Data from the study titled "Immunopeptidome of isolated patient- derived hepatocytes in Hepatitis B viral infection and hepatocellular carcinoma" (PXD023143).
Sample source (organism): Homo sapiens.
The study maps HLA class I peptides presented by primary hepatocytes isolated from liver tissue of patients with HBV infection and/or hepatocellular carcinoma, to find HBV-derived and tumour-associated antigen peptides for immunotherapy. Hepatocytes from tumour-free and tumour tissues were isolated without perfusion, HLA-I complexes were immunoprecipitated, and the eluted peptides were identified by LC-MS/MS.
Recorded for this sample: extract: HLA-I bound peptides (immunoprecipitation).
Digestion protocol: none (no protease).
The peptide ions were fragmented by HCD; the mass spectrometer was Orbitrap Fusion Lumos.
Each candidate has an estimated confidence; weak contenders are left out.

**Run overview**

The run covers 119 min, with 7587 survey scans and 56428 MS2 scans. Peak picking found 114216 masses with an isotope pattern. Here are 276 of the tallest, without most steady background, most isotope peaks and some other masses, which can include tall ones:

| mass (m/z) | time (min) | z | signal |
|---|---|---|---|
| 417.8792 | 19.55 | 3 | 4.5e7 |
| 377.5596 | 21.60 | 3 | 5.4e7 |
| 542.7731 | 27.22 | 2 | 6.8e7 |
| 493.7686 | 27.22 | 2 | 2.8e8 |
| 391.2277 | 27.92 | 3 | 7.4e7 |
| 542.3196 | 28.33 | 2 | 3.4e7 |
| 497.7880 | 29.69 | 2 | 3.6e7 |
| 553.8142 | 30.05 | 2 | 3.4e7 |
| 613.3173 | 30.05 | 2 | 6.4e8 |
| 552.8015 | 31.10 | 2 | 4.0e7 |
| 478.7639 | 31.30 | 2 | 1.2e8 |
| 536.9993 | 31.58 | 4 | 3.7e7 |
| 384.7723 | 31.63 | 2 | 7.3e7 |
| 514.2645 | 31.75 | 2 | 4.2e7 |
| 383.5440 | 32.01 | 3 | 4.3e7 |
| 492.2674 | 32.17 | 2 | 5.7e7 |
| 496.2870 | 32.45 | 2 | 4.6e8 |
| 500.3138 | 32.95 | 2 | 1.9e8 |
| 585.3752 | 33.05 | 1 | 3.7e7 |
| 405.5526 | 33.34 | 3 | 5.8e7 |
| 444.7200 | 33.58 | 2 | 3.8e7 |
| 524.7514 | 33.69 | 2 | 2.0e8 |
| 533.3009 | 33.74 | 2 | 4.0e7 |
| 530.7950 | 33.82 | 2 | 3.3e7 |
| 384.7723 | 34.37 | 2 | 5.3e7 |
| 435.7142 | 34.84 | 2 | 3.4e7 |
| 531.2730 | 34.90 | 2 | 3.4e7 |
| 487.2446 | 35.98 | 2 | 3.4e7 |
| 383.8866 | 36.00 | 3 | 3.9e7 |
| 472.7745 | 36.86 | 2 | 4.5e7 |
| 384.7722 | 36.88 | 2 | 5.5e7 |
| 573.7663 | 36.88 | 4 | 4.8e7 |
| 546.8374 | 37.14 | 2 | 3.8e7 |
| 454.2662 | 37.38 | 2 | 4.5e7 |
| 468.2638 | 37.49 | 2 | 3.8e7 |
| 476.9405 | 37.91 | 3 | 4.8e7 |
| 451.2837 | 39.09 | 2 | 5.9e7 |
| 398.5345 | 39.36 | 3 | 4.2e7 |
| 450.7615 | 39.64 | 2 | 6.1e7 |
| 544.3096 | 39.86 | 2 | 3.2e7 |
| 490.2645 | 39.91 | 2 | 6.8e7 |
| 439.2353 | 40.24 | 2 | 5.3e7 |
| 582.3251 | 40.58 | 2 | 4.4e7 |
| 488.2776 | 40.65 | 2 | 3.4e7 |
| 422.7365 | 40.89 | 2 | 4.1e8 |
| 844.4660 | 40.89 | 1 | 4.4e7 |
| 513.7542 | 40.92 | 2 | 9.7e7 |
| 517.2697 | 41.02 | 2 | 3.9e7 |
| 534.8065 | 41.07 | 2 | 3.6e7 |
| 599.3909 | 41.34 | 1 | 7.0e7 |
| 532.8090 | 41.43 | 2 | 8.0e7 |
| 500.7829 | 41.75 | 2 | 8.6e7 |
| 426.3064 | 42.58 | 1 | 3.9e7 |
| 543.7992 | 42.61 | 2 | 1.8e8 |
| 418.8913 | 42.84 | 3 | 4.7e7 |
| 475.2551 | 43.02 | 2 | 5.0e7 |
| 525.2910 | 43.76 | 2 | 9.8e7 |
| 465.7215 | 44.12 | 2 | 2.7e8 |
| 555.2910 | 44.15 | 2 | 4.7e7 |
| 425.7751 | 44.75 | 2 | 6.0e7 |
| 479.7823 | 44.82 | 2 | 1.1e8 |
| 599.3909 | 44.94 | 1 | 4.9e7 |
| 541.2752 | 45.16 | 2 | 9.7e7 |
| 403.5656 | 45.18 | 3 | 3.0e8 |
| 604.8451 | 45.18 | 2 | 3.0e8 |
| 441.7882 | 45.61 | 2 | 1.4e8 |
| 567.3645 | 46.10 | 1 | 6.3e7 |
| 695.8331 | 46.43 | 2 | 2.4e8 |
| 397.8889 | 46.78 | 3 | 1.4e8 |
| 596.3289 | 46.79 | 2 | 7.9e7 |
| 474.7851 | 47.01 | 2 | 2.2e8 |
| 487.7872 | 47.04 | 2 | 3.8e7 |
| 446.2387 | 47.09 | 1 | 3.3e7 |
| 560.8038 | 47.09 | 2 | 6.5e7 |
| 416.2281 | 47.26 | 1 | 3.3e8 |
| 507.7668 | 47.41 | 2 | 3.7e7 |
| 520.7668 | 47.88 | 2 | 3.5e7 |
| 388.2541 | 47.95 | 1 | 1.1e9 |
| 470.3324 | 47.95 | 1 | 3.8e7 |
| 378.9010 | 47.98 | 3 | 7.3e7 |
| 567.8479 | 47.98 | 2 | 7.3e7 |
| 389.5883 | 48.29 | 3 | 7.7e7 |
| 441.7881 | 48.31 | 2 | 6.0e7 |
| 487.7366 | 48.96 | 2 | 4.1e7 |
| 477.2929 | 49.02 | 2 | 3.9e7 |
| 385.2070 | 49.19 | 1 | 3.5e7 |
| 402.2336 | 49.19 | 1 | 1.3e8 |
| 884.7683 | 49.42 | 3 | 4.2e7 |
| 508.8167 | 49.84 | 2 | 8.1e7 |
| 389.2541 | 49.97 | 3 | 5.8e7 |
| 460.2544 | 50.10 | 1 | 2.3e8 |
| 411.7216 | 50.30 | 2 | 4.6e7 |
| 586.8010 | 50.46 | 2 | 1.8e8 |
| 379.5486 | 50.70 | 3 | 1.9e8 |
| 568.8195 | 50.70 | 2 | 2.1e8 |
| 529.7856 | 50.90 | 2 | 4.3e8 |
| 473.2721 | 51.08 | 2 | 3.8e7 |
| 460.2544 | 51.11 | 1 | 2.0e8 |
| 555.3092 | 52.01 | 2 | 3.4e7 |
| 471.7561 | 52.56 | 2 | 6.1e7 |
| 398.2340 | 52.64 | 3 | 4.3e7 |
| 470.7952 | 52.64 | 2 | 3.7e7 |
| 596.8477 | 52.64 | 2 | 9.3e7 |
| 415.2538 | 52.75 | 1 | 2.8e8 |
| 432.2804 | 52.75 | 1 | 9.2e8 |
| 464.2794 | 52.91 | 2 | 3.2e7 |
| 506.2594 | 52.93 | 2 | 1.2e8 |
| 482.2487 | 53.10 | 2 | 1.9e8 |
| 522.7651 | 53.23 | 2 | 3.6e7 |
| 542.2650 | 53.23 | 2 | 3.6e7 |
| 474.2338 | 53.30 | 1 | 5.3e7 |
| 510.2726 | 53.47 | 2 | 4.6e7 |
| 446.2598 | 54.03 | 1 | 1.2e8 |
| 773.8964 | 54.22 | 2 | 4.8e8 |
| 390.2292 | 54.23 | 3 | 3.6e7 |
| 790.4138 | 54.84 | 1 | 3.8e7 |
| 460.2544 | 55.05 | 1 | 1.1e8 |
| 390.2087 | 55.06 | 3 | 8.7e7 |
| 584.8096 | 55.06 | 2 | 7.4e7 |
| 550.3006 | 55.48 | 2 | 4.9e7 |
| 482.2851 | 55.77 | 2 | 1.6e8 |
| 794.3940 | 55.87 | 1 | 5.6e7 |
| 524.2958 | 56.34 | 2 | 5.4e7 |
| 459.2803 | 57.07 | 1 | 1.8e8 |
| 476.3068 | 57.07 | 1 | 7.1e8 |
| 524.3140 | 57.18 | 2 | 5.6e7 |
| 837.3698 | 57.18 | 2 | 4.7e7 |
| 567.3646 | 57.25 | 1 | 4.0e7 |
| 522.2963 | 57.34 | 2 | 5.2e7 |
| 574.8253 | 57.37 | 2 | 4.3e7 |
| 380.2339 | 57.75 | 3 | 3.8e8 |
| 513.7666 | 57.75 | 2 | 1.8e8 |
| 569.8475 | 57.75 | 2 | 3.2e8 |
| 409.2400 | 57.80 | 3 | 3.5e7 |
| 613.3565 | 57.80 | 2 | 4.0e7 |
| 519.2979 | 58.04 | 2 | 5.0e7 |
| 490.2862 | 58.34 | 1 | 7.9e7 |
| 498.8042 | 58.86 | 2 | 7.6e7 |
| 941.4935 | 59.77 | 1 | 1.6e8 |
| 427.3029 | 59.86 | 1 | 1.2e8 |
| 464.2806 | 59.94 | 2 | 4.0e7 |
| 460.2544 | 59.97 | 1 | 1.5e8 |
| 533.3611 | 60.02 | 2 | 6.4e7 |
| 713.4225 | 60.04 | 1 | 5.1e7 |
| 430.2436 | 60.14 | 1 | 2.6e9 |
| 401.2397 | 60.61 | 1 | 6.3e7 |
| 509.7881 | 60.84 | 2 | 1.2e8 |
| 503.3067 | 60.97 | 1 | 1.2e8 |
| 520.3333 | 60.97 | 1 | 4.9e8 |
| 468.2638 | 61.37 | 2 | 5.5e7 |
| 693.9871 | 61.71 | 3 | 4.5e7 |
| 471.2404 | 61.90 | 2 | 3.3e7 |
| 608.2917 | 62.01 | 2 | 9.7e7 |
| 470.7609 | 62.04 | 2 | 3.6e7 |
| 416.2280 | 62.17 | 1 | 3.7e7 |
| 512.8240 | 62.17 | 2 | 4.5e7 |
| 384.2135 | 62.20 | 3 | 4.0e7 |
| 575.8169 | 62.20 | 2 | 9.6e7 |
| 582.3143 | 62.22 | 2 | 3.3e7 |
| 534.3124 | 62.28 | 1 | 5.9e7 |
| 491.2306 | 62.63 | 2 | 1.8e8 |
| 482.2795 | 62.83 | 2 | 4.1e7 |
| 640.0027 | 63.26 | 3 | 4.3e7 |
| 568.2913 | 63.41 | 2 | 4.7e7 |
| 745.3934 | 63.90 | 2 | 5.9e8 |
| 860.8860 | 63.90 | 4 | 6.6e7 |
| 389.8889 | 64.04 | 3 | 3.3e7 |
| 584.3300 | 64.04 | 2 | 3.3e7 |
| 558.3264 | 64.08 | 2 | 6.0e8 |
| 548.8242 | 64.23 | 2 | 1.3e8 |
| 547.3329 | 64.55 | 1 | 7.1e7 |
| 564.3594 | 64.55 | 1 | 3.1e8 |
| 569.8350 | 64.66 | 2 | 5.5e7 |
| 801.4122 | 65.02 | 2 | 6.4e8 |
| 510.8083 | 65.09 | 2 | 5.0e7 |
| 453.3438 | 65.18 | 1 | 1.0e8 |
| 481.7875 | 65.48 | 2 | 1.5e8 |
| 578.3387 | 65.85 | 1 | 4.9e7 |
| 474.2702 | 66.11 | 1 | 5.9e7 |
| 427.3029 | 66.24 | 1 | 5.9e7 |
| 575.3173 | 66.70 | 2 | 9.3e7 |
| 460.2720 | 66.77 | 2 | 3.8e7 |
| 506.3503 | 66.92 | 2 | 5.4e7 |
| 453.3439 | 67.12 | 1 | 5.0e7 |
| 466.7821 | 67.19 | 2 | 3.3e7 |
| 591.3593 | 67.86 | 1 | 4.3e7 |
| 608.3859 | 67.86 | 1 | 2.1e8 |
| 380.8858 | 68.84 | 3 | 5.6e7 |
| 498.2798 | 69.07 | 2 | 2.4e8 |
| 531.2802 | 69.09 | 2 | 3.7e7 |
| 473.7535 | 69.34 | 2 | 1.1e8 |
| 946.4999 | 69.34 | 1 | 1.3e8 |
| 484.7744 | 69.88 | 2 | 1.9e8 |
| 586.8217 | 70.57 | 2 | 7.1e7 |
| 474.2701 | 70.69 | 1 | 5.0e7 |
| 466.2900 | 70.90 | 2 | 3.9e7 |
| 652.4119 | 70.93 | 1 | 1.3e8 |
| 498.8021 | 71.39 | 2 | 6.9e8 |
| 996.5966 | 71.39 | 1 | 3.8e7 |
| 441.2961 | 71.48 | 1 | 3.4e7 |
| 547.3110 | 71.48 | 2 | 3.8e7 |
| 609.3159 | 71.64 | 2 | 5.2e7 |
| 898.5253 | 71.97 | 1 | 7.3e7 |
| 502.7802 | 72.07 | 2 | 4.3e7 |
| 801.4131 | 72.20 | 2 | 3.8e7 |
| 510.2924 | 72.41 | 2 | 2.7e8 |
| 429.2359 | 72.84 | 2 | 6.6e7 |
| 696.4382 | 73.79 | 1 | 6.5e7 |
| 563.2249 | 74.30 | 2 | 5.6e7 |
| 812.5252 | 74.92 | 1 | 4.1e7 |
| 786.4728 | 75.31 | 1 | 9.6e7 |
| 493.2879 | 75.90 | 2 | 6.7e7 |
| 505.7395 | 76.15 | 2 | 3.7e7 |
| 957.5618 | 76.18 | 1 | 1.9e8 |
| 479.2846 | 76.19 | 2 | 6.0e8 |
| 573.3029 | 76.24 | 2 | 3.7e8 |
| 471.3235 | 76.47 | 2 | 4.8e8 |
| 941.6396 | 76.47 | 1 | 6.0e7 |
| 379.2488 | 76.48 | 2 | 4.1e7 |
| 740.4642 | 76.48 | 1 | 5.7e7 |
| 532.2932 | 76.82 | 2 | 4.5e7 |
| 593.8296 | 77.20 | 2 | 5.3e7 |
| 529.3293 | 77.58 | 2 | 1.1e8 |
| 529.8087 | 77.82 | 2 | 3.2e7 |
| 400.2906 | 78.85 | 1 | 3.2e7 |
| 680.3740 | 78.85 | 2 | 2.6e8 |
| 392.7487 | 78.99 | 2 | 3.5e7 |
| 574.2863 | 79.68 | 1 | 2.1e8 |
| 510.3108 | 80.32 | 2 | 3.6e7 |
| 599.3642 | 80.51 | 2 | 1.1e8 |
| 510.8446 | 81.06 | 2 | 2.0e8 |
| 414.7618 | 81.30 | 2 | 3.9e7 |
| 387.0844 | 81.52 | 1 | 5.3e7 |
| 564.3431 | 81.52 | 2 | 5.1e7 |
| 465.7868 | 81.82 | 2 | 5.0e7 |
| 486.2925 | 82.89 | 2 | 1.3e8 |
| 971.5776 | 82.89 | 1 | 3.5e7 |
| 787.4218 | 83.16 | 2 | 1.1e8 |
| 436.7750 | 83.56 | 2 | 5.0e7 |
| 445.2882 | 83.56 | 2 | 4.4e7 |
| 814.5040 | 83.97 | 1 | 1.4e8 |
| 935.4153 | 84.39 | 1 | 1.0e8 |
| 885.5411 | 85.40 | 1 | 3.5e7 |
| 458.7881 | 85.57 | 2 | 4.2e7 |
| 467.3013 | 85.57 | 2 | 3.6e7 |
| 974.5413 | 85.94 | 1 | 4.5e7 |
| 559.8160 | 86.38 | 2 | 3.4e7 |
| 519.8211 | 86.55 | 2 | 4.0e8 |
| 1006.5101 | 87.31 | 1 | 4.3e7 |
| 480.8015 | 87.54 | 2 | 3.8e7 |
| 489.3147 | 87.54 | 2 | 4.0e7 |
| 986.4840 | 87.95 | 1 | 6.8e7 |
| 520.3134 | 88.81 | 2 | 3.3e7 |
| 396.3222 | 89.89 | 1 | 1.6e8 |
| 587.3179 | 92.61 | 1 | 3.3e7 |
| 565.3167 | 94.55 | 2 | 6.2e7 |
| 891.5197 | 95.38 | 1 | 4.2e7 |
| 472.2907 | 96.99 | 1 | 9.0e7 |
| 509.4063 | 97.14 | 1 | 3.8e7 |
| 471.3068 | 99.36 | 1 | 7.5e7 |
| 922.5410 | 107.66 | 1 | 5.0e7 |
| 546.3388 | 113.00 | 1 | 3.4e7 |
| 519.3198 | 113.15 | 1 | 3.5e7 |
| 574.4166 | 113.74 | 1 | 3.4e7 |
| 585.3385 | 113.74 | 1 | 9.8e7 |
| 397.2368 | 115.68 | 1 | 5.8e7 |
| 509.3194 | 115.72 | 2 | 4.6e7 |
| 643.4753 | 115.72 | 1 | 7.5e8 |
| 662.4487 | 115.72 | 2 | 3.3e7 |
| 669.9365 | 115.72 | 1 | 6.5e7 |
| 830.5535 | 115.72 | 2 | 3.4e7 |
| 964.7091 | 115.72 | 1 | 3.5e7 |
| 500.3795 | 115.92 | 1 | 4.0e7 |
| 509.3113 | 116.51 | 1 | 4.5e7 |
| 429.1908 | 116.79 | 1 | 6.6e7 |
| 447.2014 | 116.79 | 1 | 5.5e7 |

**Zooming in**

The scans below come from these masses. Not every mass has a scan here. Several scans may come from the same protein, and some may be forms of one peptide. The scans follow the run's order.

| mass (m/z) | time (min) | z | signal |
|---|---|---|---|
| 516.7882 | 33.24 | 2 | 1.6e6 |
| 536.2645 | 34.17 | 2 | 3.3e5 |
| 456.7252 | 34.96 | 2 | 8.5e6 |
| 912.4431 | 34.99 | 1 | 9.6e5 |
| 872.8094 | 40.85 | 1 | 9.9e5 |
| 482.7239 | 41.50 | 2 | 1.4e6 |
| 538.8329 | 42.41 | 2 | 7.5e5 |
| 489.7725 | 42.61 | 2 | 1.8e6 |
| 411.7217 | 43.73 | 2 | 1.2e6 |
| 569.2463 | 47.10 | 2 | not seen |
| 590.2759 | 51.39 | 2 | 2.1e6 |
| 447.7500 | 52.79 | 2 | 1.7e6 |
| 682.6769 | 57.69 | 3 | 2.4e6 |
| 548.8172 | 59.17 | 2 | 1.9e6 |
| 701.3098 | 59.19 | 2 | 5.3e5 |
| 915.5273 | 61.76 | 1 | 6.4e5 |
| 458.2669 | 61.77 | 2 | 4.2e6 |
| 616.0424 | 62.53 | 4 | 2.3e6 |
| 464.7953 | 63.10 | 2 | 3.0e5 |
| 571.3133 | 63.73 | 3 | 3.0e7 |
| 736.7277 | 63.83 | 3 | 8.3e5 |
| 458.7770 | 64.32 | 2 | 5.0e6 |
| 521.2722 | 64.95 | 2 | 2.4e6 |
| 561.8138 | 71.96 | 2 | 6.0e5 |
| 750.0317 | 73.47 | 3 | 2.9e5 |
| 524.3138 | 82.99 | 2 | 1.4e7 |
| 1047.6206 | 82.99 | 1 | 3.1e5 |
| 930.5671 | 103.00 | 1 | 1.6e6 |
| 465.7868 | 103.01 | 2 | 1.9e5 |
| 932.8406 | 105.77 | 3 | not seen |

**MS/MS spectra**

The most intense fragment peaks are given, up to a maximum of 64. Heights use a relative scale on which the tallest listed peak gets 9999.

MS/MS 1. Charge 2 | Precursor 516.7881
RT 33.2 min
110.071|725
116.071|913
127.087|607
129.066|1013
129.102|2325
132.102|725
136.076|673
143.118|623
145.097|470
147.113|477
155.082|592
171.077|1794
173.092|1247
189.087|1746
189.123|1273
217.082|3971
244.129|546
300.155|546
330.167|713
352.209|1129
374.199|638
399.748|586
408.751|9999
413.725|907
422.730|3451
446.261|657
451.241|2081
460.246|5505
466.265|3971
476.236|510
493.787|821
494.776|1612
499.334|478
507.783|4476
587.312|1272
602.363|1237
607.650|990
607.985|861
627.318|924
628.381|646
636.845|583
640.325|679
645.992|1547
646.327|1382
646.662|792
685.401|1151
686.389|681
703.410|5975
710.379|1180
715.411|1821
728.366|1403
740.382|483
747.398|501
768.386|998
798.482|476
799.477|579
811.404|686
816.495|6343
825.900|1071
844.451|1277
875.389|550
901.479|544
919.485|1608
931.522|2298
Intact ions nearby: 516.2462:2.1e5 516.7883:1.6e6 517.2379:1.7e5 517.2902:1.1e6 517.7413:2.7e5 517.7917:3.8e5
Peptide call: TDLTRKEGL (99%)
Protein: Cell division cycle-associated protein 2 (CDCA2, Q69YH5)
Peaks accounted for: 132.102 (y1), 189.123 (y2), 446.261 (y4), 602.363 (y5), 703.410 (y6), 352.209 (y6(2+)), 816.495 (y7), 408.751 (y7(2+)), 931.522 (y8), 466.265 (y8(2+)), 217.082 (b2), 330.167 (b3), 587.312 (b5), 715.411 (b6), 844.451 (b7), 422.730 (b7(2+)), 901.479 (b8), 451.241 (b8(2+)), 300.155 (y3-H2O), 685.401 (y6-H2O), 686.389 (y6-NH3), 798.482 (y7-H2O), 399.748 (y7-H2O(2+)), 413.725 (b7-H2O(2+)), 189.087 (a2), 507.783 (precursor-H2O(2+)), 499.334 (internal-LTRK)

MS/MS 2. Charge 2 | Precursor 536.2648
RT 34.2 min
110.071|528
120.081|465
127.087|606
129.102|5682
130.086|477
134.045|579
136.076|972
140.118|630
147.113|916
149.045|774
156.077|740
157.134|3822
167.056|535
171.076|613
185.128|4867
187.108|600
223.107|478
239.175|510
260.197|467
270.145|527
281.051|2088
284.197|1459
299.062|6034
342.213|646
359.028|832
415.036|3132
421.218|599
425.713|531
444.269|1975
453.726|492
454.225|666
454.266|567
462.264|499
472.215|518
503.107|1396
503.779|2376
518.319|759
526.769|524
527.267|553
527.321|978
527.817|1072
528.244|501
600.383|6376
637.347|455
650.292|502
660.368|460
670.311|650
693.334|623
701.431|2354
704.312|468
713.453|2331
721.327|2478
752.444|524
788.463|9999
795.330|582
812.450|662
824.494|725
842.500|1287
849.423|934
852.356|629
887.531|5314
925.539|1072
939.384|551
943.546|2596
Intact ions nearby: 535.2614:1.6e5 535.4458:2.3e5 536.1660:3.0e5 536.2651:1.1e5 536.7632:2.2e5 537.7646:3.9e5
Peptide call: SQRDYAKGF (90%)
Protein: Hematopoietic lineage cell-specific protein (HCLS1, P14317)
Peaks accounted for: 223.107 (y2), 650.292 (b5), 721.327 (b6), 849.423 (b7), 453.726 (b8(2+)), 693.334 (a6), 120.081 (imm. F), 136.076 (imm. Y)
Probably mixed in: ALVSTPVRTK (2+), giving 147.113 (y1), 185.128 (b2), 284.197 (b3), 600.383 (y5), 701.431 (y6), 788.463 (y7), 887.531 (y8)

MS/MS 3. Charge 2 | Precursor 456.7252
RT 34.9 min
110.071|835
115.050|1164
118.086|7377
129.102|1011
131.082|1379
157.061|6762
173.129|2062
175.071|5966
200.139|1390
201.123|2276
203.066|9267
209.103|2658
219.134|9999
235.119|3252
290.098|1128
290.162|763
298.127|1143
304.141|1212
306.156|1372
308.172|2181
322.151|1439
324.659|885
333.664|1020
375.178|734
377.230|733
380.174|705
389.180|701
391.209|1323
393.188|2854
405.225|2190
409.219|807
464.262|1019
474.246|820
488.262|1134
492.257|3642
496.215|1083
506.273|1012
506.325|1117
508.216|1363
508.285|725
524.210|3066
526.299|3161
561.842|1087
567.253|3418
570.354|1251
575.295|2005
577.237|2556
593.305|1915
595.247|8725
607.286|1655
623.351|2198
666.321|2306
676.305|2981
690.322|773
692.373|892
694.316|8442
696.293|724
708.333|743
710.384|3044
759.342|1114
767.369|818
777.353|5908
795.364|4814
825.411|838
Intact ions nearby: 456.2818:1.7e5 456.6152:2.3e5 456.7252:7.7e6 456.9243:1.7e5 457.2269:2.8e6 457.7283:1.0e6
Peptide call: SDSPHAVTV (99%)
Protein: Endoplasmic reticulum lectin 1 (ERLEC1, Q96DZ1)
Peaks accounted for: 118.086 (y1), 219.134 (y2), 526.299 (y5), 623.351 (y6), 710.384 (y7), 825.411 (y8), 203.066 (b2), 290.098 (b3), 524.210 (b5), 595.247 (b6), 298.127 (b6(2+)), 694.316 (b7), 795.364 (b8), 201.123 (y2-H2O), 508.285 (y5-H2O), 692.373 (y7-H2O), 577.237 (b6-H2O), 676.305 (b7-H2O), 777.353 (b8-H2O), 389.180 (b8-H2O(2+)), 175.071 (a2), 496.215 (a5), 567.253 (a6), 666.321 (a7), 767.369 (a8), 209.103 (internal-HA), 235.119 (internal-PH), 304.141 (internal-SPH-H2O), 306.156 (internal-PHA), 308.172 (internal-HAV), 322.151 (internal-SPH), 393.188 (internal-SPHA), 405.225 (internal-PHAV), 409.219 (internal-HAVT), 506.273 (internal-PHAVT), 110.071 (imm. H)

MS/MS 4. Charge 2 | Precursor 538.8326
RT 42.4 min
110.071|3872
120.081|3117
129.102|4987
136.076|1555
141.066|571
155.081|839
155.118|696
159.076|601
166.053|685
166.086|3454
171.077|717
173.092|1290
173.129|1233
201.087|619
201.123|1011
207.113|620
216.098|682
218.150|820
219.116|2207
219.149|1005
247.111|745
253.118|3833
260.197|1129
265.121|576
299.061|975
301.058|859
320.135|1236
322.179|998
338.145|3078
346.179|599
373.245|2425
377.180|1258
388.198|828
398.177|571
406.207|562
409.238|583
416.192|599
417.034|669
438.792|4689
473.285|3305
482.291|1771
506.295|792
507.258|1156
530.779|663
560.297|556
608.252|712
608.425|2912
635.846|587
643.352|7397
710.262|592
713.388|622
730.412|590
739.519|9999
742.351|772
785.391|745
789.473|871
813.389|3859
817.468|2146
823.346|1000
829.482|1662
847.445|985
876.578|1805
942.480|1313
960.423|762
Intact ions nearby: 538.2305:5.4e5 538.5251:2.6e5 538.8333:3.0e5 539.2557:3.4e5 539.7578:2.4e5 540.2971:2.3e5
Peptide call: AEHPRLLKL (99%)
Protein: N-acetylgalactosamine kinase (GALK2, Q01415)
Peaks accounted for: 260.197 (y2), 739.519 (y6), 876.578 (y7), 438.792 (y7(2+)), 201.087 (b2), 338.145 (b3), 817.468 (b7), 409.238 (b7(2+)), 473.285 (b8(2+)), 320.135 (b3-H2O), 173.092 (a2), 789.473 (a7), 608.425 (internal-PRLLK), 110.071 (imm. H)

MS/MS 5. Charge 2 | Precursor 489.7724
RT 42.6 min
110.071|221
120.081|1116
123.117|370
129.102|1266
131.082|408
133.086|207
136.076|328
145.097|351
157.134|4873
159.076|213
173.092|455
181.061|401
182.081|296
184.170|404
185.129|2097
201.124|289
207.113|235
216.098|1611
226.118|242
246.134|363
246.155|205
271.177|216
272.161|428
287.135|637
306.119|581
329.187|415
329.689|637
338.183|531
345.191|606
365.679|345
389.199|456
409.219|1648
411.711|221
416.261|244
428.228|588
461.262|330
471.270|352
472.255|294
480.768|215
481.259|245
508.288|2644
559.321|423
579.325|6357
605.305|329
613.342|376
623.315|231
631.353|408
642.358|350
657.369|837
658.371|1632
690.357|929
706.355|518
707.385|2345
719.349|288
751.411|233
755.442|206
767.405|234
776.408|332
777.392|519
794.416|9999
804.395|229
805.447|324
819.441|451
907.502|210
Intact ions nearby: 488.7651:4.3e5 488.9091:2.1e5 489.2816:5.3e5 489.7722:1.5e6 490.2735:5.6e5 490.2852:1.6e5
Peptide call: ALSQAVARY (99%)
Protein: Stalled ribosome sensor GCN1 (GCN1, Q92616)
Peaks accounted for: 182.081 (y1), 338.183 (y2), 409.219 (y3), 508.288 (y4), 579.325 (y5), 707.385 (y6), 794.416 (y7), 907.502 (y8), 185.129 (b2), 272.161 (b3), 246.134 (y4-NH3(2+)), 690.357 (y6-NH3), 776.408 (y7-H2O), 777.392 (y7-NH3), 389.199 (y7-NH3(2+)), 157.134 (a2), 480.768 (precursor-H2O(2+)), 481.259 (precursor-NH3(2+)), 201.124 (internal-LS), 216.098 (internal-SQ), 287.135 (internal-SQA), 136.076 (imm. Y)

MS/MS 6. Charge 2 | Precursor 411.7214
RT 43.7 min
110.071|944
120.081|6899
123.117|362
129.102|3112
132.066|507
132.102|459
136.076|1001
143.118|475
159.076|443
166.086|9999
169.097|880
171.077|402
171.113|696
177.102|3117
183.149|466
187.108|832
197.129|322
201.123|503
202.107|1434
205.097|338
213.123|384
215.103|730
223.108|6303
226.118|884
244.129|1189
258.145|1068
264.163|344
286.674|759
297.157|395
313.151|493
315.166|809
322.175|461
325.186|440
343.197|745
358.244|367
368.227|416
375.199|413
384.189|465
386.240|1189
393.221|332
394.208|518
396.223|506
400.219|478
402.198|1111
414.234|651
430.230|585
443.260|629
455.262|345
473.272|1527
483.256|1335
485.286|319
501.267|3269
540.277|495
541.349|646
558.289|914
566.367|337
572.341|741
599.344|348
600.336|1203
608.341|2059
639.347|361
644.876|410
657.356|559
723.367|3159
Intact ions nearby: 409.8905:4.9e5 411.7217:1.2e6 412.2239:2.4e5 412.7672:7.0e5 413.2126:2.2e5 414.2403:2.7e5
Peptide call: VDKSAVGF (99%)
Protein: Hematopoietic lineage cell-specific protein (HCLS1, P14317) (or a close relative)
Peaks accounted for: 166.086 (y1), 223.108 (y2), 322.175 (y3), 608.341 (y6), 723.367 (y7), 215.103 (b2), 343.197 (b3), 430.230 (b4), 501.267 (b5), 600.336 (b6), 657.356 (b7), 205.097 (y2-H2O), 325.186 (b3-H2O), 483.256 (b5-H2O), 639.347 (b7-H2O), 187.108 (a2), 473.272 (a5), 572.341 (a6), 143.118 (internal-AV-CO), 159.076 (internal-SA), 171.113 (internal-AV), 244.129 (internal-DK), 258.145 (internal-SAV), 315.166 (internal-SAVG), 386.240 (internal-KSAV), 402.198 (internal-DKSA), 120.081 (imm. F)

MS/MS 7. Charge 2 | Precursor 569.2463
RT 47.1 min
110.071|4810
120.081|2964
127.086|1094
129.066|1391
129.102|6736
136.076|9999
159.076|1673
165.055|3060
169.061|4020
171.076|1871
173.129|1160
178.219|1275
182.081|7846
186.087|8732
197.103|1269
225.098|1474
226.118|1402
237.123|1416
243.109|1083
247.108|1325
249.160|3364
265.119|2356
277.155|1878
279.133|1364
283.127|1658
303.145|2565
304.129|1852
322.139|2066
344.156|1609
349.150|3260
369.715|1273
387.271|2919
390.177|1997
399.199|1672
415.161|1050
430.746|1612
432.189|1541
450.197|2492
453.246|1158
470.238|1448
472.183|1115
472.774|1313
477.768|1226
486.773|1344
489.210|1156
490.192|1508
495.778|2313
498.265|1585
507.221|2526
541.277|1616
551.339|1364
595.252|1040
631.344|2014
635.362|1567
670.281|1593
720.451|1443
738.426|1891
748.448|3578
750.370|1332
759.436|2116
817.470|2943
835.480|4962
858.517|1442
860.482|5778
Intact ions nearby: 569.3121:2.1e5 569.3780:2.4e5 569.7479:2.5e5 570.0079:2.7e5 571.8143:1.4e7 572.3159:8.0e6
Peptide call: GQYTYGQGTY (99%)
Protein: Probable ATP-dependent RNA helicase DDX17 (DDX17, Q92841)
Peaks accounted for: 182.081 (y1), 283.127 (y2), 186.087 (b2), 349.150 (b3), 450.197 (b4), 670.281 (b6), 265.119 (y2-H2O), 322.139 (y3-H2O), 507.221 (y5-H2O), 169.061 (b2-NH3), 432.189 (b4-H2O), 595.252 (b5-H2O), 243.109 (internal-GQG), 344.156 (internal-GQGT), 136.076 (imm. Y)

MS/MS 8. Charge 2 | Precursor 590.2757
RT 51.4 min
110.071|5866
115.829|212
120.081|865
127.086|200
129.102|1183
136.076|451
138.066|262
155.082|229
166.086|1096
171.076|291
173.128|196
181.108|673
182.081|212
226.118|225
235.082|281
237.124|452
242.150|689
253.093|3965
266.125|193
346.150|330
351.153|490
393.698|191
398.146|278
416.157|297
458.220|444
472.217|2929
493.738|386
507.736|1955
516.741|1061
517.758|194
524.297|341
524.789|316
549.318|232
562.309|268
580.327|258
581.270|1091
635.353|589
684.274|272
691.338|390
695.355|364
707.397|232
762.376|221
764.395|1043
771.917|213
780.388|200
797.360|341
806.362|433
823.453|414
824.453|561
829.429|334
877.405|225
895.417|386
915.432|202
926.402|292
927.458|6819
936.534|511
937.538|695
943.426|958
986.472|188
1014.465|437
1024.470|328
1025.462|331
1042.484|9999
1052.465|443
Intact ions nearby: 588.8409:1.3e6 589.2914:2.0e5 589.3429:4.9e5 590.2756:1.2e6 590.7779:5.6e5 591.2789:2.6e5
Peptide call: HDYERLEAF (99%)
Protein: Dedicator of cytokinesis protein 4 (DOCK4, Q8N1I0) (or a close relative)
Peaks accounted for: 166.086 (y1), 237.124 (y2), 635.353 (y5), 764.395 (y6), 927.458 (y7), 1042.484 (y8), 253.093 (b2), 416.157 (b3), 351.153 (b5(2+)), 943.426 (b7), 472.217 (b7(2+)), 1014.465 (b8), 507.736 (b8(2+)), 1024.470 (y8-H2O), 1025.462 (y8-NH3), 235.082 (b2-H2O), 398.146 (b3-H2O), 684.274 (b5-NH3), 797.360 (b6-NH3), 926.402 (b7-NH3), 915.432 (a7), 986.472 (a8), 581.270 (precursor-H2O(2+)), 110.071 (imm. H), 120.081 (imm. F), 136.076 (imm. Y)

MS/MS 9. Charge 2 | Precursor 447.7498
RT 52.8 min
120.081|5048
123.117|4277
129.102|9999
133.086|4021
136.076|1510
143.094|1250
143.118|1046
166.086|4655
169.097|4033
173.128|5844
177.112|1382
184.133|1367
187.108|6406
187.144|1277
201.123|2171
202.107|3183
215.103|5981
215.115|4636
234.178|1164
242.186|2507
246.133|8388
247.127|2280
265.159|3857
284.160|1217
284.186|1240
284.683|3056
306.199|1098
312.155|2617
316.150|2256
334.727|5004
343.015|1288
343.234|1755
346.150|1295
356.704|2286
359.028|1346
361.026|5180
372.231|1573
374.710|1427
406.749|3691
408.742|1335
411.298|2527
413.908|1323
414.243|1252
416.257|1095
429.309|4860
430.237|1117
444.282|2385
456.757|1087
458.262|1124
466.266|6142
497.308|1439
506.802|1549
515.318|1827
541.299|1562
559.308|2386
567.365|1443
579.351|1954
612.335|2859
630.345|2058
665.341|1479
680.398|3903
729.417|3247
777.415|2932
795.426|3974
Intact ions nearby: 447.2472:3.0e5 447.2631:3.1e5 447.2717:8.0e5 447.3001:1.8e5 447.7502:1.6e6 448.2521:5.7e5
Peptide call: VDTLKTAF (99%)
Protein: Sorting nexin-19 (SNX19, Q92543)
Peaks accounted for: 166.086 (y1), 466.266 (y4), 579.351 (y5), 680.398 (y6), 795.426 (y7), 215.103 (b2), 316.150 (b3), 729.417 (b7), 777.415 (y7-H2O), 187.108 (a2), 343.234 (internal-TLK), 444.282 (internal-TLKT), 458.262 (internal-DTLK), 120.081 (imm. F)

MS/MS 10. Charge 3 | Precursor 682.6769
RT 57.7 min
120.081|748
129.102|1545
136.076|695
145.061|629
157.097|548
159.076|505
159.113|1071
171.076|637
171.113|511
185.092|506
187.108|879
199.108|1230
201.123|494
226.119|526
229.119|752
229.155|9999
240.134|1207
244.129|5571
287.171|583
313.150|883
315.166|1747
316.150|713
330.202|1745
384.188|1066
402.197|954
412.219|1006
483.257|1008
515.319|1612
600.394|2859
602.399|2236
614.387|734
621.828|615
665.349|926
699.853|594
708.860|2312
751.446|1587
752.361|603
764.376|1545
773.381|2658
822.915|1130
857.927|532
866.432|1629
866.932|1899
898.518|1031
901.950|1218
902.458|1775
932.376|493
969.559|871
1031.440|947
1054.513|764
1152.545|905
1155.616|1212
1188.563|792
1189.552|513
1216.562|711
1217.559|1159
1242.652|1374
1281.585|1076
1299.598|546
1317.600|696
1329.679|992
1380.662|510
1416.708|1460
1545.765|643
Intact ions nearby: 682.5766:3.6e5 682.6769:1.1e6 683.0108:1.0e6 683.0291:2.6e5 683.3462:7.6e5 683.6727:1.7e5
Peptide call: SGVASVESSSGEAFHVGKTPI (99%)
Protein: Alpha-2-HS-glycoprotein (AHSG, P12763, Bos taurus), a common contaminant
Peaks accounted for: 229.155 (y2), 330.202 (y3), 515.319 (y5), 614.387 (y6), 751.446 (y7), 898.518 (y8), 969.559 (y9), 1155.616 (y11), 1242.652 (y12), 621.828 (y12(2+)), 1329.679 (y13), 665.349 (y13(2+)), 1416.708 (y14), 708.860 (y14(2+)), 1545.765 (y15), 773.381 (y15(2+)), 822.915 (y16(2+)), 866.432 (y17(2+)), 901.950 (y18(2+)), 145.061 (b2), 244.129 (b3), 315.166 (b4), 402.197 (b5), 699.853 (y14-H2O(2+)), 764.376 (y15-H2O(2+)), 226.119 (b3-H2O), 384.188 (b5-H2O), 483.257 (b6-H2O), 287.171 (a4), 129.102 (internal-GV-CO), 157.097 (internal-GV), 159.076 (internal-AS), 159.113 (internal-SV-CO), 171.113 (internal-VA), 187.108 (internal-SV), 199.108 (internal-TP), 201.123 (internal-VE-CO), 229.119 (internal-VE), 316.150 (internal-SVE), 120.081 (imm. F), 866.932 (y17(2+) iso1), 902.458 (y18(2+) iso1)

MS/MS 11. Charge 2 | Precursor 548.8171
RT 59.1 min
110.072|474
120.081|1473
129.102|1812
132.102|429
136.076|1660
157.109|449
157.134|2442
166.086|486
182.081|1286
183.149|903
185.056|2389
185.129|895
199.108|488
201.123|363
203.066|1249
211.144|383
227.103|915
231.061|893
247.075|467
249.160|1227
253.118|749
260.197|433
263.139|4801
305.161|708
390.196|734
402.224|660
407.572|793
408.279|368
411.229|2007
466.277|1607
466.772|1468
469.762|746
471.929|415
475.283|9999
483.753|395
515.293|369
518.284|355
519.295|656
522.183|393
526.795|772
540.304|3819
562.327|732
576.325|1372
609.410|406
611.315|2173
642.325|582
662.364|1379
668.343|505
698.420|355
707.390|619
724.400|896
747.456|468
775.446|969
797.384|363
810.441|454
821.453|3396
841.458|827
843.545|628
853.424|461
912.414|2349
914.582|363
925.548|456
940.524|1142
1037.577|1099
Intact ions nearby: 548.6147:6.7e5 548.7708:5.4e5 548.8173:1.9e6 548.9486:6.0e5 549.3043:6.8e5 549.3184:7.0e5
Peptide call: RVASTFIRF (99%)
Protein: Protein adenylyltransferase SelO, mitochondrial (SELENOO, Q9BVL4)
Peaks accounted for: 166.086 (y1), 841.458 (y7), 940.524 (y8), 515.293 (b5), 662.364 (b6), 775.446 (b7), 466.277 (b8(2+)), 305.161 (y2-NH3), 747.456 (a7), 540.304 (precursor-NH3(2+)), 120.081 (imm. F)

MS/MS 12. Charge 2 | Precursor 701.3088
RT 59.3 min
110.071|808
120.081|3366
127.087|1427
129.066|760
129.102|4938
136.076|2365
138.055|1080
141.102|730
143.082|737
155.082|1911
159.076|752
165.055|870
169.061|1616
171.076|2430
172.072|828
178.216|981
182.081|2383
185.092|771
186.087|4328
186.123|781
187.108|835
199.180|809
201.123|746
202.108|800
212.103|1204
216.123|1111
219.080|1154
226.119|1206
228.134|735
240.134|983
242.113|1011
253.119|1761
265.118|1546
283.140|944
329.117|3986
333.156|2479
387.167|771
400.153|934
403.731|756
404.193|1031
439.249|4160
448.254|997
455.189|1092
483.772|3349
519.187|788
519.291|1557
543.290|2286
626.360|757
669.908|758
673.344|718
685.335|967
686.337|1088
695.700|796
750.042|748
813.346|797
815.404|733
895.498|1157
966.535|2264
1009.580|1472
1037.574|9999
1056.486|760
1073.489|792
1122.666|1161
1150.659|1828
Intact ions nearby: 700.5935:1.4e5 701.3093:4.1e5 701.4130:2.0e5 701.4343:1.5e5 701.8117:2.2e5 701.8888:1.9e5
Peptide call: GQFAGQLGDGAAM(ox)Y (99%)
Protein: Protein adenylyltransferase SelO, mitochondrial (SELENOO, Q9BVL4)
Peaks accounted for: 182.081 (y1), 329.117 (y2), 400.153 (y3), 813.346 (y8), 186.087 (b2), 333.156 (b3), 404.193 (b4), 265.118 (y2-CH4SO), 169.061 (b2-NH3), 387.167 (b4-NH3), 685.335 (b7-NH3), 120.081 (imm. F), 136.076 (imm. Y)

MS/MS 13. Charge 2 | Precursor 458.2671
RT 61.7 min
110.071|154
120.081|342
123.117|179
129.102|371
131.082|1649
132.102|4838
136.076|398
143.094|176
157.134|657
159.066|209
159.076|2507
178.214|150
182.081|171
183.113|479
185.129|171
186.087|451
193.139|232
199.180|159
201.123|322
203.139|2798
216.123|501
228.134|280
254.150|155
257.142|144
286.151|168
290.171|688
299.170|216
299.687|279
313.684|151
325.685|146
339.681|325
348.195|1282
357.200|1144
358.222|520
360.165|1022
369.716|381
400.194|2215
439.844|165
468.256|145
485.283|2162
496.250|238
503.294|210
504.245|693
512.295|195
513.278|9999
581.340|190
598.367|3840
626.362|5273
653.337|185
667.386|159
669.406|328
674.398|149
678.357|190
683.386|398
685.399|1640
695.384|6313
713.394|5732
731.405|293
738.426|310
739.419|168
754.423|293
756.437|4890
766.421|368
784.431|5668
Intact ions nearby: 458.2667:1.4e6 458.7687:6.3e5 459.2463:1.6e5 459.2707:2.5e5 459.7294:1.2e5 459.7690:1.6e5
Peptide call: RENLISAL (90%)
Peaks accounted for: 132.102 (y1), 203.139 (y2), 290.171 (y3), 286.151 (b2), 400.194 (b3), 513.278 (b4), 257.142 (b4(2+)), 626.362 (b5), 313.684 (b5(2+)), 713.394 (b6), 357.200 (b6(2+)), 784.431 (b7), 185.129 (y2-H2O), 496.250 (b4-NH3), 695.384 (b6-H2O), 348.195 (b6-H2O(2+)), 766.421 (b7-H2O), 485.283 (a4), 598.367 (a5), 685.399 (a6), 756.437 (a7), 131.082 (internal-SA-CO), 159.076 (internal-SA), 183.113 (internal-IS-H2O), 201.123 (internal-IS), 228.134 (internal-NL)

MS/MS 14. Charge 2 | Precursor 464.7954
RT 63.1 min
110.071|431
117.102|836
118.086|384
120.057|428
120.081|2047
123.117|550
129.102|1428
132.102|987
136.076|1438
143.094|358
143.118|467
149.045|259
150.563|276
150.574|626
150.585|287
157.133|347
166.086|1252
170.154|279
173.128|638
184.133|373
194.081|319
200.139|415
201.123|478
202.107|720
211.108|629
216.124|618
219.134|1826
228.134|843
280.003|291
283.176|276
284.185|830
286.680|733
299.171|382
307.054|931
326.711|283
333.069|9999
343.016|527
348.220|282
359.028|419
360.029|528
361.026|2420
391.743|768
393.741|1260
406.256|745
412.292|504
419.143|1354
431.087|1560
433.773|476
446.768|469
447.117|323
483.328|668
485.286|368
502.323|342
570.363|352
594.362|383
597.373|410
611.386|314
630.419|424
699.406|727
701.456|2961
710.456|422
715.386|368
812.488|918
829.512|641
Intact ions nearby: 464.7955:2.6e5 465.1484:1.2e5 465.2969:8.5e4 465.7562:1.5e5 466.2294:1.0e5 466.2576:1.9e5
Peptide call: VQAKLGISL (99%)
Protein: N-acetylgalactosamine kinase (GALK2, Q01415)
Peaks accounted for: 132.102 (y1), 219.134 (y2), 502.323 (y5), 630.419 (y6), 701.456 (y7), 829.512 (y8), 228.134 (b2), 299.171 (b3), 597.373 (b6), 710.456 (b7), 201.123 (y2-H2O), 812.488 (y8-NH3), 406.256 (y8-H2O(2+)), 211.108 (b2-NH3), 200.139 (a2), 412.292 (internal-KLGI)

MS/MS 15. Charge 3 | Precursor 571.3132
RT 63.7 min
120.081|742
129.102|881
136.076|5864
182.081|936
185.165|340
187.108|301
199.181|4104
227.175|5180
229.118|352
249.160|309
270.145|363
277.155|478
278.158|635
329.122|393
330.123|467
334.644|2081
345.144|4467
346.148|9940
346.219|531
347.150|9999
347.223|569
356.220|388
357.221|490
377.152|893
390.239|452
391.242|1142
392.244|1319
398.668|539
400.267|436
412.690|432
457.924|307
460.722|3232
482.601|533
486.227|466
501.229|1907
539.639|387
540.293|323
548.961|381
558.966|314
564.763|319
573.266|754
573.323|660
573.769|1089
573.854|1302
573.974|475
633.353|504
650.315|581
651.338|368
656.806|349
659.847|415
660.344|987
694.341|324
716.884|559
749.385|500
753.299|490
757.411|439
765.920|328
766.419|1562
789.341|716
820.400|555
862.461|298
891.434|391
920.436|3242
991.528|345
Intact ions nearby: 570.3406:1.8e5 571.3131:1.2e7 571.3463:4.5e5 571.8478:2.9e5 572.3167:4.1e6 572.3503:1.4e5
Peptide call: unassigned

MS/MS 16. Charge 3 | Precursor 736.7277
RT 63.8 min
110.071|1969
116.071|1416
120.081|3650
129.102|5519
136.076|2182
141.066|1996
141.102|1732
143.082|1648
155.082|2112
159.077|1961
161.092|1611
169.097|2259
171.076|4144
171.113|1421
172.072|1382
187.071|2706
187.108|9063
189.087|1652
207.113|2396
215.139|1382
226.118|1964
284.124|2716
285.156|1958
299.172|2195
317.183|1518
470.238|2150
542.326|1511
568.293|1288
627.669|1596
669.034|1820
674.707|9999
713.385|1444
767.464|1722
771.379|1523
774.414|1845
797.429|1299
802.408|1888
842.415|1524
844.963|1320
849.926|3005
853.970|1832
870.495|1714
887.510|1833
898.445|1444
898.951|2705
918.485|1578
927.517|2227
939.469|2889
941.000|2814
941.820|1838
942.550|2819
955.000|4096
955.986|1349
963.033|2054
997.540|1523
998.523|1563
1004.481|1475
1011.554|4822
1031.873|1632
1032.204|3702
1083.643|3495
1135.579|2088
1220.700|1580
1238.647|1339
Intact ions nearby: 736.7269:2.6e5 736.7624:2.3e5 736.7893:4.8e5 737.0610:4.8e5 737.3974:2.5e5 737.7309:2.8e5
Peptide call: not identified

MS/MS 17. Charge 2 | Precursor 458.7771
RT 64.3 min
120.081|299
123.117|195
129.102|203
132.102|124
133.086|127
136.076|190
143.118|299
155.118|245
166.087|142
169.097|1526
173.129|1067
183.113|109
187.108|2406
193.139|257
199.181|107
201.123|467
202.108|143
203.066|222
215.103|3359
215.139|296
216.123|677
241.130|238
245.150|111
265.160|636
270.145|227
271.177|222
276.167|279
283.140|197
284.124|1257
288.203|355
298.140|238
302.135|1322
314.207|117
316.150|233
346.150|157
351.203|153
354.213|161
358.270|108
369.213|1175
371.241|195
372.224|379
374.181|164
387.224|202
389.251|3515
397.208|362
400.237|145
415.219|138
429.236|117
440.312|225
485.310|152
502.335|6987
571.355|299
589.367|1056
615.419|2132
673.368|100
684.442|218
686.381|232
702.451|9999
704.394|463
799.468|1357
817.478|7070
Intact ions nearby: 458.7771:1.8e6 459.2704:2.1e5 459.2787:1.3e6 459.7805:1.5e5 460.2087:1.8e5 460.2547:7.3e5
Peptide call: VDSLITRL (99%)
Protein: Serine/threonine-protein phosphatase PP1-beta catalytic subunit (PPP1CB, P62140)
Peaks accounted for: 132.102 (y1), 288.203 (y2), 389.251 (y3), 502.335 (y4), 615.419 (y5), 702.451 (y6), 817.478 (y7), 215.103 (b2), 302.135 (b3), 415.219 (b4), 271.177 (y2-NH3), 371.241 (y3-H2O), 372.224 (y3-NH3), 485.310 (y4-NH3), 684.442 (y6-H2O), 799.468 (y7-H2O), 400.237 (y7-H2O(2+)), 284.124 (b3-H2O), 397.208 (b4-H2O), 187.108 (a2), 387.224 (a4), 173.129 (internal-SL-CO), 183.113 (internal-SL-H2O), 201.123 (internal-SL), 203.066 (internal-DS), 215.139 (internal-IT), 298.140 (internal-DSL-H2O), 314.207 (internal-SLI), 316.150 (internal-DSL), 429.236 (internal-DSLI)

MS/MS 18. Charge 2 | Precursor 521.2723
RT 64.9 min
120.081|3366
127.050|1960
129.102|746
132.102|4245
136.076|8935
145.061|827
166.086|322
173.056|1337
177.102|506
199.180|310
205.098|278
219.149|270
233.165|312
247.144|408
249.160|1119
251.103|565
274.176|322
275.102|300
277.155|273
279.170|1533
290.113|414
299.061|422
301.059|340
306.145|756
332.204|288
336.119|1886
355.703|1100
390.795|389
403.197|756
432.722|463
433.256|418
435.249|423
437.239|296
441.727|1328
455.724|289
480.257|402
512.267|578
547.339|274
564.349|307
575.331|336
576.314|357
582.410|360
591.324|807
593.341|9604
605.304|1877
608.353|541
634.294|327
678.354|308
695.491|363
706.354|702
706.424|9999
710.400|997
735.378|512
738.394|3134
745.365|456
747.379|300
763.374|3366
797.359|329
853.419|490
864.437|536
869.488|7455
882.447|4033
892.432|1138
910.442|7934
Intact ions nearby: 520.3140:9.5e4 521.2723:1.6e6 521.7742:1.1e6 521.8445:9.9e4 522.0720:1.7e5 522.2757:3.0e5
Peptide call: GDYIRTGFI (99%)
Protein: H/ACA ribonucleoprotein complex subunit DKC1 (DKC1, O60832)
Peaks accounted for: 132.102 (y1), 279.170 (y2), 437.239 (y4), 593.341 (y5), 706.424 (y6), 869.488 (y7), 435.249 (y7(2+)), 173.056 (b2), 336.119 (b3), 605.304 (b5), 706.354 (b6), 763.374 (b7), 910.442 (b8), 455.724 (b8(2+)), 575.331 (y5-H2O), 576.314 (y5-NH3), 745.365 (b7-H2O), 892.432 (b8-H2O), 145.061 (a2), 678.354 (a6), 735.378 (a7), 882.447 (a8), 512.267 (precursor-H2O(2+)), 177.102 (internal-GF-CO), 205.098 (internal-GF), 249.160 (internal-YI-CO), 277.155 (internal-YI), 306.145 (internal-TGF), 433.256 (internal-YIR), 120.081 (imm. F), 136.076 (imm. Y)

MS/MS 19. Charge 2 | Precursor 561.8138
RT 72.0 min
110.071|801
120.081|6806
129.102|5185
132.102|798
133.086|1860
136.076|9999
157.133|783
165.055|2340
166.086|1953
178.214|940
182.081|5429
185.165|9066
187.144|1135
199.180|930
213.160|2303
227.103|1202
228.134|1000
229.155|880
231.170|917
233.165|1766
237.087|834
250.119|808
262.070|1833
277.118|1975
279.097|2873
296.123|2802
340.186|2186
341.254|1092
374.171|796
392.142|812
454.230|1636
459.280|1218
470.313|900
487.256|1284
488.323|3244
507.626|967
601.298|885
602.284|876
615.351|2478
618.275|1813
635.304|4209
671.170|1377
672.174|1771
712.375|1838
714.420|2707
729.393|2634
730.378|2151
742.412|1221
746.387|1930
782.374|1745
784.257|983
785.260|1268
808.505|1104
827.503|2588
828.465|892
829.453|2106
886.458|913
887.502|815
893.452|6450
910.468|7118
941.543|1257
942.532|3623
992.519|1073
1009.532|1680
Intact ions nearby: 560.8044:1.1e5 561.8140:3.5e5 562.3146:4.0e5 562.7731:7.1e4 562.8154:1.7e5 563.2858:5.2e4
Peptide call: LVKFPELNY (99%)
Protein: Signal transducer and activator of transcription 3 (STAT3, P40763)
Peaks accounted for: 182.081 (y1), 296.123 (y2), 635.304 (y5), 782.374 (y6), 910.468 (y7), 1009.532 (y8), 213.160 (b2), 341.254 (b3), 488.323 (b4), 714.420 (b6), 827.503 (b7), 941.543 (b8), 279.097 (y2-NH3), 618.275 (y5-NH3), 470.313 (b4-H2O), 185.165 (a2), 227.103 (internal-PE), 228.134 (internal-LN), 340.186 (internal-PEL), 374.171 (internal-FPE), 454.230 (internal-PELN), 487.256 (internal-FPEL), 120.081 (imm. F), 136.076 (imm. Y)

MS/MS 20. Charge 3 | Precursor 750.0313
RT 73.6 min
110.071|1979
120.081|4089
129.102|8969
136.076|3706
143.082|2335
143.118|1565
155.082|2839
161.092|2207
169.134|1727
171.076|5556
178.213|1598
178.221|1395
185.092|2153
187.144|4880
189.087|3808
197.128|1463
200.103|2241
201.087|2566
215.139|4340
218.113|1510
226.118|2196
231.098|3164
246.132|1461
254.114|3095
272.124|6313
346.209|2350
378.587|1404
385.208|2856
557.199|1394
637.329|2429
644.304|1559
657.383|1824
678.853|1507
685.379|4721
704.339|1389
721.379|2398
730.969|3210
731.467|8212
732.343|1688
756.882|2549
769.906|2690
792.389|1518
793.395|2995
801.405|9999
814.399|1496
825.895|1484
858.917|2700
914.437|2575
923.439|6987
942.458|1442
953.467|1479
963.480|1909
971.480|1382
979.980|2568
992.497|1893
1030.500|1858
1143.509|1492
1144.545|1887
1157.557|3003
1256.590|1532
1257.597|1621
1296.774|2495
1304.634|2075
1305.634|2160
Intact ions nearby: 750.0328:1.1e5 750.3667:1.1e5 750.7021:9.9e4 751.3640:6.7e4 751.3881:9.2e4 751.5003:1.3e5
Peptide call: TSTIEDPSIFGHVEEM(ox)LKQA (99%)
Protein: Acyl-CoA synthetase short-chain family member 3, mitochondrial (ACSS3, Q9H6R3)
Peaks accounted for: 218.113 (y2), 346.209 (y3), 963.480 (y8), 1157.557 (y10), 1304.634 (y11), 801.405 (y14(2+)), 858.917 (y15(2+)), 923.439 (y16(2+)), 979.980 (y17(2+)), 1030.500 (y18(2+)), 189.087 (b2), 200.103 (y2-H2O), 201.087 (y2-NH3), 644.304 (y11-NH3(2+)), 914.437 (y16-H2O(2+)), 171.076 (b2-H2O), 272.124 (b3-H2O), 385.208 (b4-H2O), 161.092 (a2), 185.092 (internal-PS), 187.144 (internal-TI-CO), 197.128 (internal-TI-H2O), 215.139 (internal-TI), 110.071 (imm. H), 120.081 (imm. F), 1305.634 (y11 iso1)

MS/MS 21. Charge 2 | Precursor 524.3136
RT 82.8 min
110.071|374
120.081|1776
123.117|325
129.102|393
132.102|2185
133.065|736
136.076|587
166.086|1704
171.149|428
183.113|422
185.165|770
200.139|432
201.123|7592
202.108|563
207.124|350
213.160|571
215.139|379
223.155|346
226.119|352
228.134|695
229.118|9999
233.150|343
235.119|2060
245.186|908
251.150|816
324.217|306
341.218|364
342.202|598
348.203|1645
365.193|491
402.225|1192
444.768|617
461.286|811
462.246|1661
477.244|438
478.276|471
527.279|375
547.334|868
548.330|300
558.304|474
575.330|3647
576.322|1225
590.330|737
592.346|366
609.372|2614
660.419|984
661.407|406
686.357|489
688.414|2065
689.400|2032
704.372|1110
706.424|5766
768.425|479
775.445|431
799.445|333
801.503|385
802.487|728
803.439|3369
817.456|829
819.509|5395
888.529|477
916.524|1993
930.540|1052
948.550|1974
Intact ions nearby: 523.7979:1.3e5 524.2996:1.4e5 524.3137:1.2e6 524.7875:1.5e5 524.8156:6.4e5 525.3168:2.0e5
Peptide call: VELPHINLL (99%)
Protein: GPN-loop GTPase 2 (GPN2, Q9H9Y4)
Peaks accounted for: 132.102 (y1), 245.186 (y2), 609.372 (y5), 706.424 (y6), 819.509 (y7), 948.550 (y8), 229.118 (b2), 342.202 (b3), 689.400 (b6), 803.439 (b7), 402.225 (b7(2+)), 916.524 (b8), 341.218 (y3-H2O), 592.346 (y5-NH3), 802.487 (y7-NH3), 930.540 (y8-H2O), 558.304 (b5-H2O), 201.123 (a2), 661.407 (a6), 775.445 (a7), 888.529 (a8), 200.139 (internal-IN-CO), 207.124 (internal-PH-CO), 223.155 (internal-HI-CO), 228.134 (internal-IN), 235.119 (internal-PH), 251.150 (internal-HI), 348.203 (internal-LPH), 365.193 (internal-HIN), 461.286 (internal-LPHI), 462.246 (internal-PHIN), 477.244 (internal-ELPH), 478.276 (internal-HINL), 575.330 (internal-PHINL), 110.071 (imm. H)

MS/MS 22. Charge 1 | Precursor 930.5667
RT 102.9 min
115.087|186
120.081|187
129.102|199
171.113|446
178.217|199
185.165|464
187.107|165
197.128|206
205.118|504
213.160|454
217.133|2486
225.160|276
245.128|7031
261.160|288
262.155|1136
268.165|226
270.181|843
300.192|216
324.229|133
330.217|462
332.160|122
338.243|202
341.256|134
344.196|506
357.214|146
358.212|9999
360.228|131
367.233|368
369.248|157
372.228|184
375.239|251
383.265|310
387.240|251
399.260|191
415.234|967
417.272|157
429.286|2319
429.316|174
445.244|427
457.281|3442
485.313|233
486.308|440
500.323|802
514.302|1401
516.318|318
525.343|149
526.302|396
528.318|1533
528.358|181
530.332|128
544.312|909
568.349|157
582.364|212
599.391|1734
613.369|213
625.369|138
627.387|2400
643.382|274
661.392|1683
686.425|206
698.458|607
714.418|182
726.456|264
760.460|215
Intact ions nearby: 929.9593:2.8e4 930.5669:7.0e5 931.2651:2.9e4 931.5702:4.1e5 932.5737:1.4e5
Peptide call: GLVPFLVSV (99%)
Protein: Importin subunit alpha-1 (KPNA2, P52292)
Peaks accounted for: 205.118 (y2), 417.272 (y4), 661.392 (y6), 760.460 (y7), 171.113 (b2), 270.181 (b3), 367.233 (b4), 514.302 (b5), 627.387 (b6), 726.456 (b7), 187.107 (y2-H2O), 399.260 (y4-H2O), 643.382 (y6-H2O), 486.308 (a5), 599.391 (a6), 698.458 (a7), 120.081 (imm. F)

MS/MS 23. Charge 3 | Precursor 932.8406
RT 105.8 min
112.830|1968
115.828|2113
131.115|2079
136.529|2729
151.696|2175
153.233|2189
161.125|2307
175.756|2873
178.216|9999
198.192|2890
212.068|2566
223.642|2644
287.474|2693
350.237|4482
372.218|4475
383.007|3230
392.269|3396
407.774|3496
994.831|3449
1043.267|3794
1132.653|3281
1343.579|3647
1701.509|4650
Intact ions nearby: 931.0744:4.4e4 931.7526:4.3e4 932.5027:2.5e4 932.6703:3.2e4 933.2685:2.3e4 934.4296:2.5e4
Peptide call: unidentified

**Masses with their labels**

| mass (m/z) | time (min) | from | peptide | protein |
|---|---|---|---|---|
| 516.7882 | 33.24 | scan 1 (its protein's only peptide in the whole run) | TDLTRKEGL | CDCA2 (rests on one peptide) |
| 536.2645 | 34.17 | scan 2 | SQRDYAKGF | HCLS1 |
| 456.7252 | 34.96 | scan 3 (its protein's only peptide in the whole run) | SDSPHAVTV | ERLEC1 (rests on one peptide) |
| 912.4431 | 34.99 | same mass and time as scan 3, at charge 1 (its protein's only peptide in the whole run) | SDSPHAVTV | ERLEC1 (rests on one peptide) |
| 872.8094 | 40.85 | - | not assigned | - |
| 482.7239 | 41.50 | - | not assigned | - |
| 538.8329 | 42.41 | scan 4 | AEHPRLLKL | GALK2 |
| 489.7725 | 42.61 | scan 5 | ALSQAVARY | GCN1 |
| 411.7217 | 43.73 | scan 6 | VDKSAVGF | HCLS1 (or a close relative) |
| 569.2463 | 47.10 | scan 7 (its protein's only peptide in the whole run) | GQYTYGQGTY | DDX17 (rests on one peptide) |
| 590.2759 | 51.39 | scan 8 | HDYERLEAF | DOCK4 (or a close relative) |
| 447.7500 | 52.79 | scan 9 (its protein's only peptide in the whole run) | VDTLKTAF | SNX19 (rests on one peptide) |
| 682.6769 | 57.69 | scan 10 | SGVASVESSSGEAFHVGKTPI | AHSG of Bos taurus, a contaminant |
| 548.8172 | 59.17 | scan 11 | RVASTFIRF | SELENOO |
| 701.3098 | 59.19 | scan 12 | GQFAGQLGDGAAM(ox)Y | SELENOO |
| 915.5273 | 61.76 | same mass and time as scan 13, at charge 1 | RENLISAL | - |
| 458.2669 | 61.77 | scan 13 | RENLISAL | - |
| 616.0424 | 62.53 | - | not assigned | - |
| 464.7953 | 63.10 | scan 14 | VQAKLGISL | GALK2 |
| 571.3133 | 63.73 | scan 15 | not assigned | - |
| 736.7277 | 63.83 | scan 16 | not assigned | - |
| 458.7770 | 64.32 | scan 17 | VDSLITRL | PPP1CB |
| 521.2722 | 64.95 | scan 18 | GDYIRTGFI | DKC1 |
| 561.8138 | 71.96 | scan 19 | LVKFPELNY | STAT3 |
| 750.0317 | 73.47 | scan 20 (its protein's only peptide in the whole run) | TSTIEDPSIFGHVEEM(ox)LKQA | ACSS3 (rests on one peptide) |
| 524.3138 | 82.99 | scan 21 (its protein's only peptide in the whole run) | VELPHINLL | GPN2 (rests on one peptide) |
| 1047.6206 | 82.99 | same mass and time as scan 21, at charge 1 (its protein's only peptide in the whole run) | VELPHINLL | GPN2 (rests on one peptide) |
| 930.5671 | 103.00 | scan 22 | GLVPFLVSV | KPNA2 |
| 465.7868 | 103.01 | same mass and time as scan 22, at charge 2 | GLVPFLVSV | KPNA2 |
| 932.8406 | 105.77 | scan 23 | not assigned | - |

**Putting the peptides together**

- Scans 2 and 6: 2 peptides of Hematopoietic lineage cell-specific protein (HCLS1, P14317). These scans cover residues 186-194 and 205-212 of its 486 residues. 1 of the peptides could also come from a close relative.
- Scans 4 and 14: 2 peptides of N-acetylgalactosamine kinase (GALK2, Q01415). These scans cover residues 14-22 and 271-279 of its 458 residues.
- Scans 11 and 12: 2 peptides of Protein adenylyltransferase SelO, mitochondrial (SELENOO, Q9BVL4). These scans cover residues 146-159 and 246-254 of its 669 residues.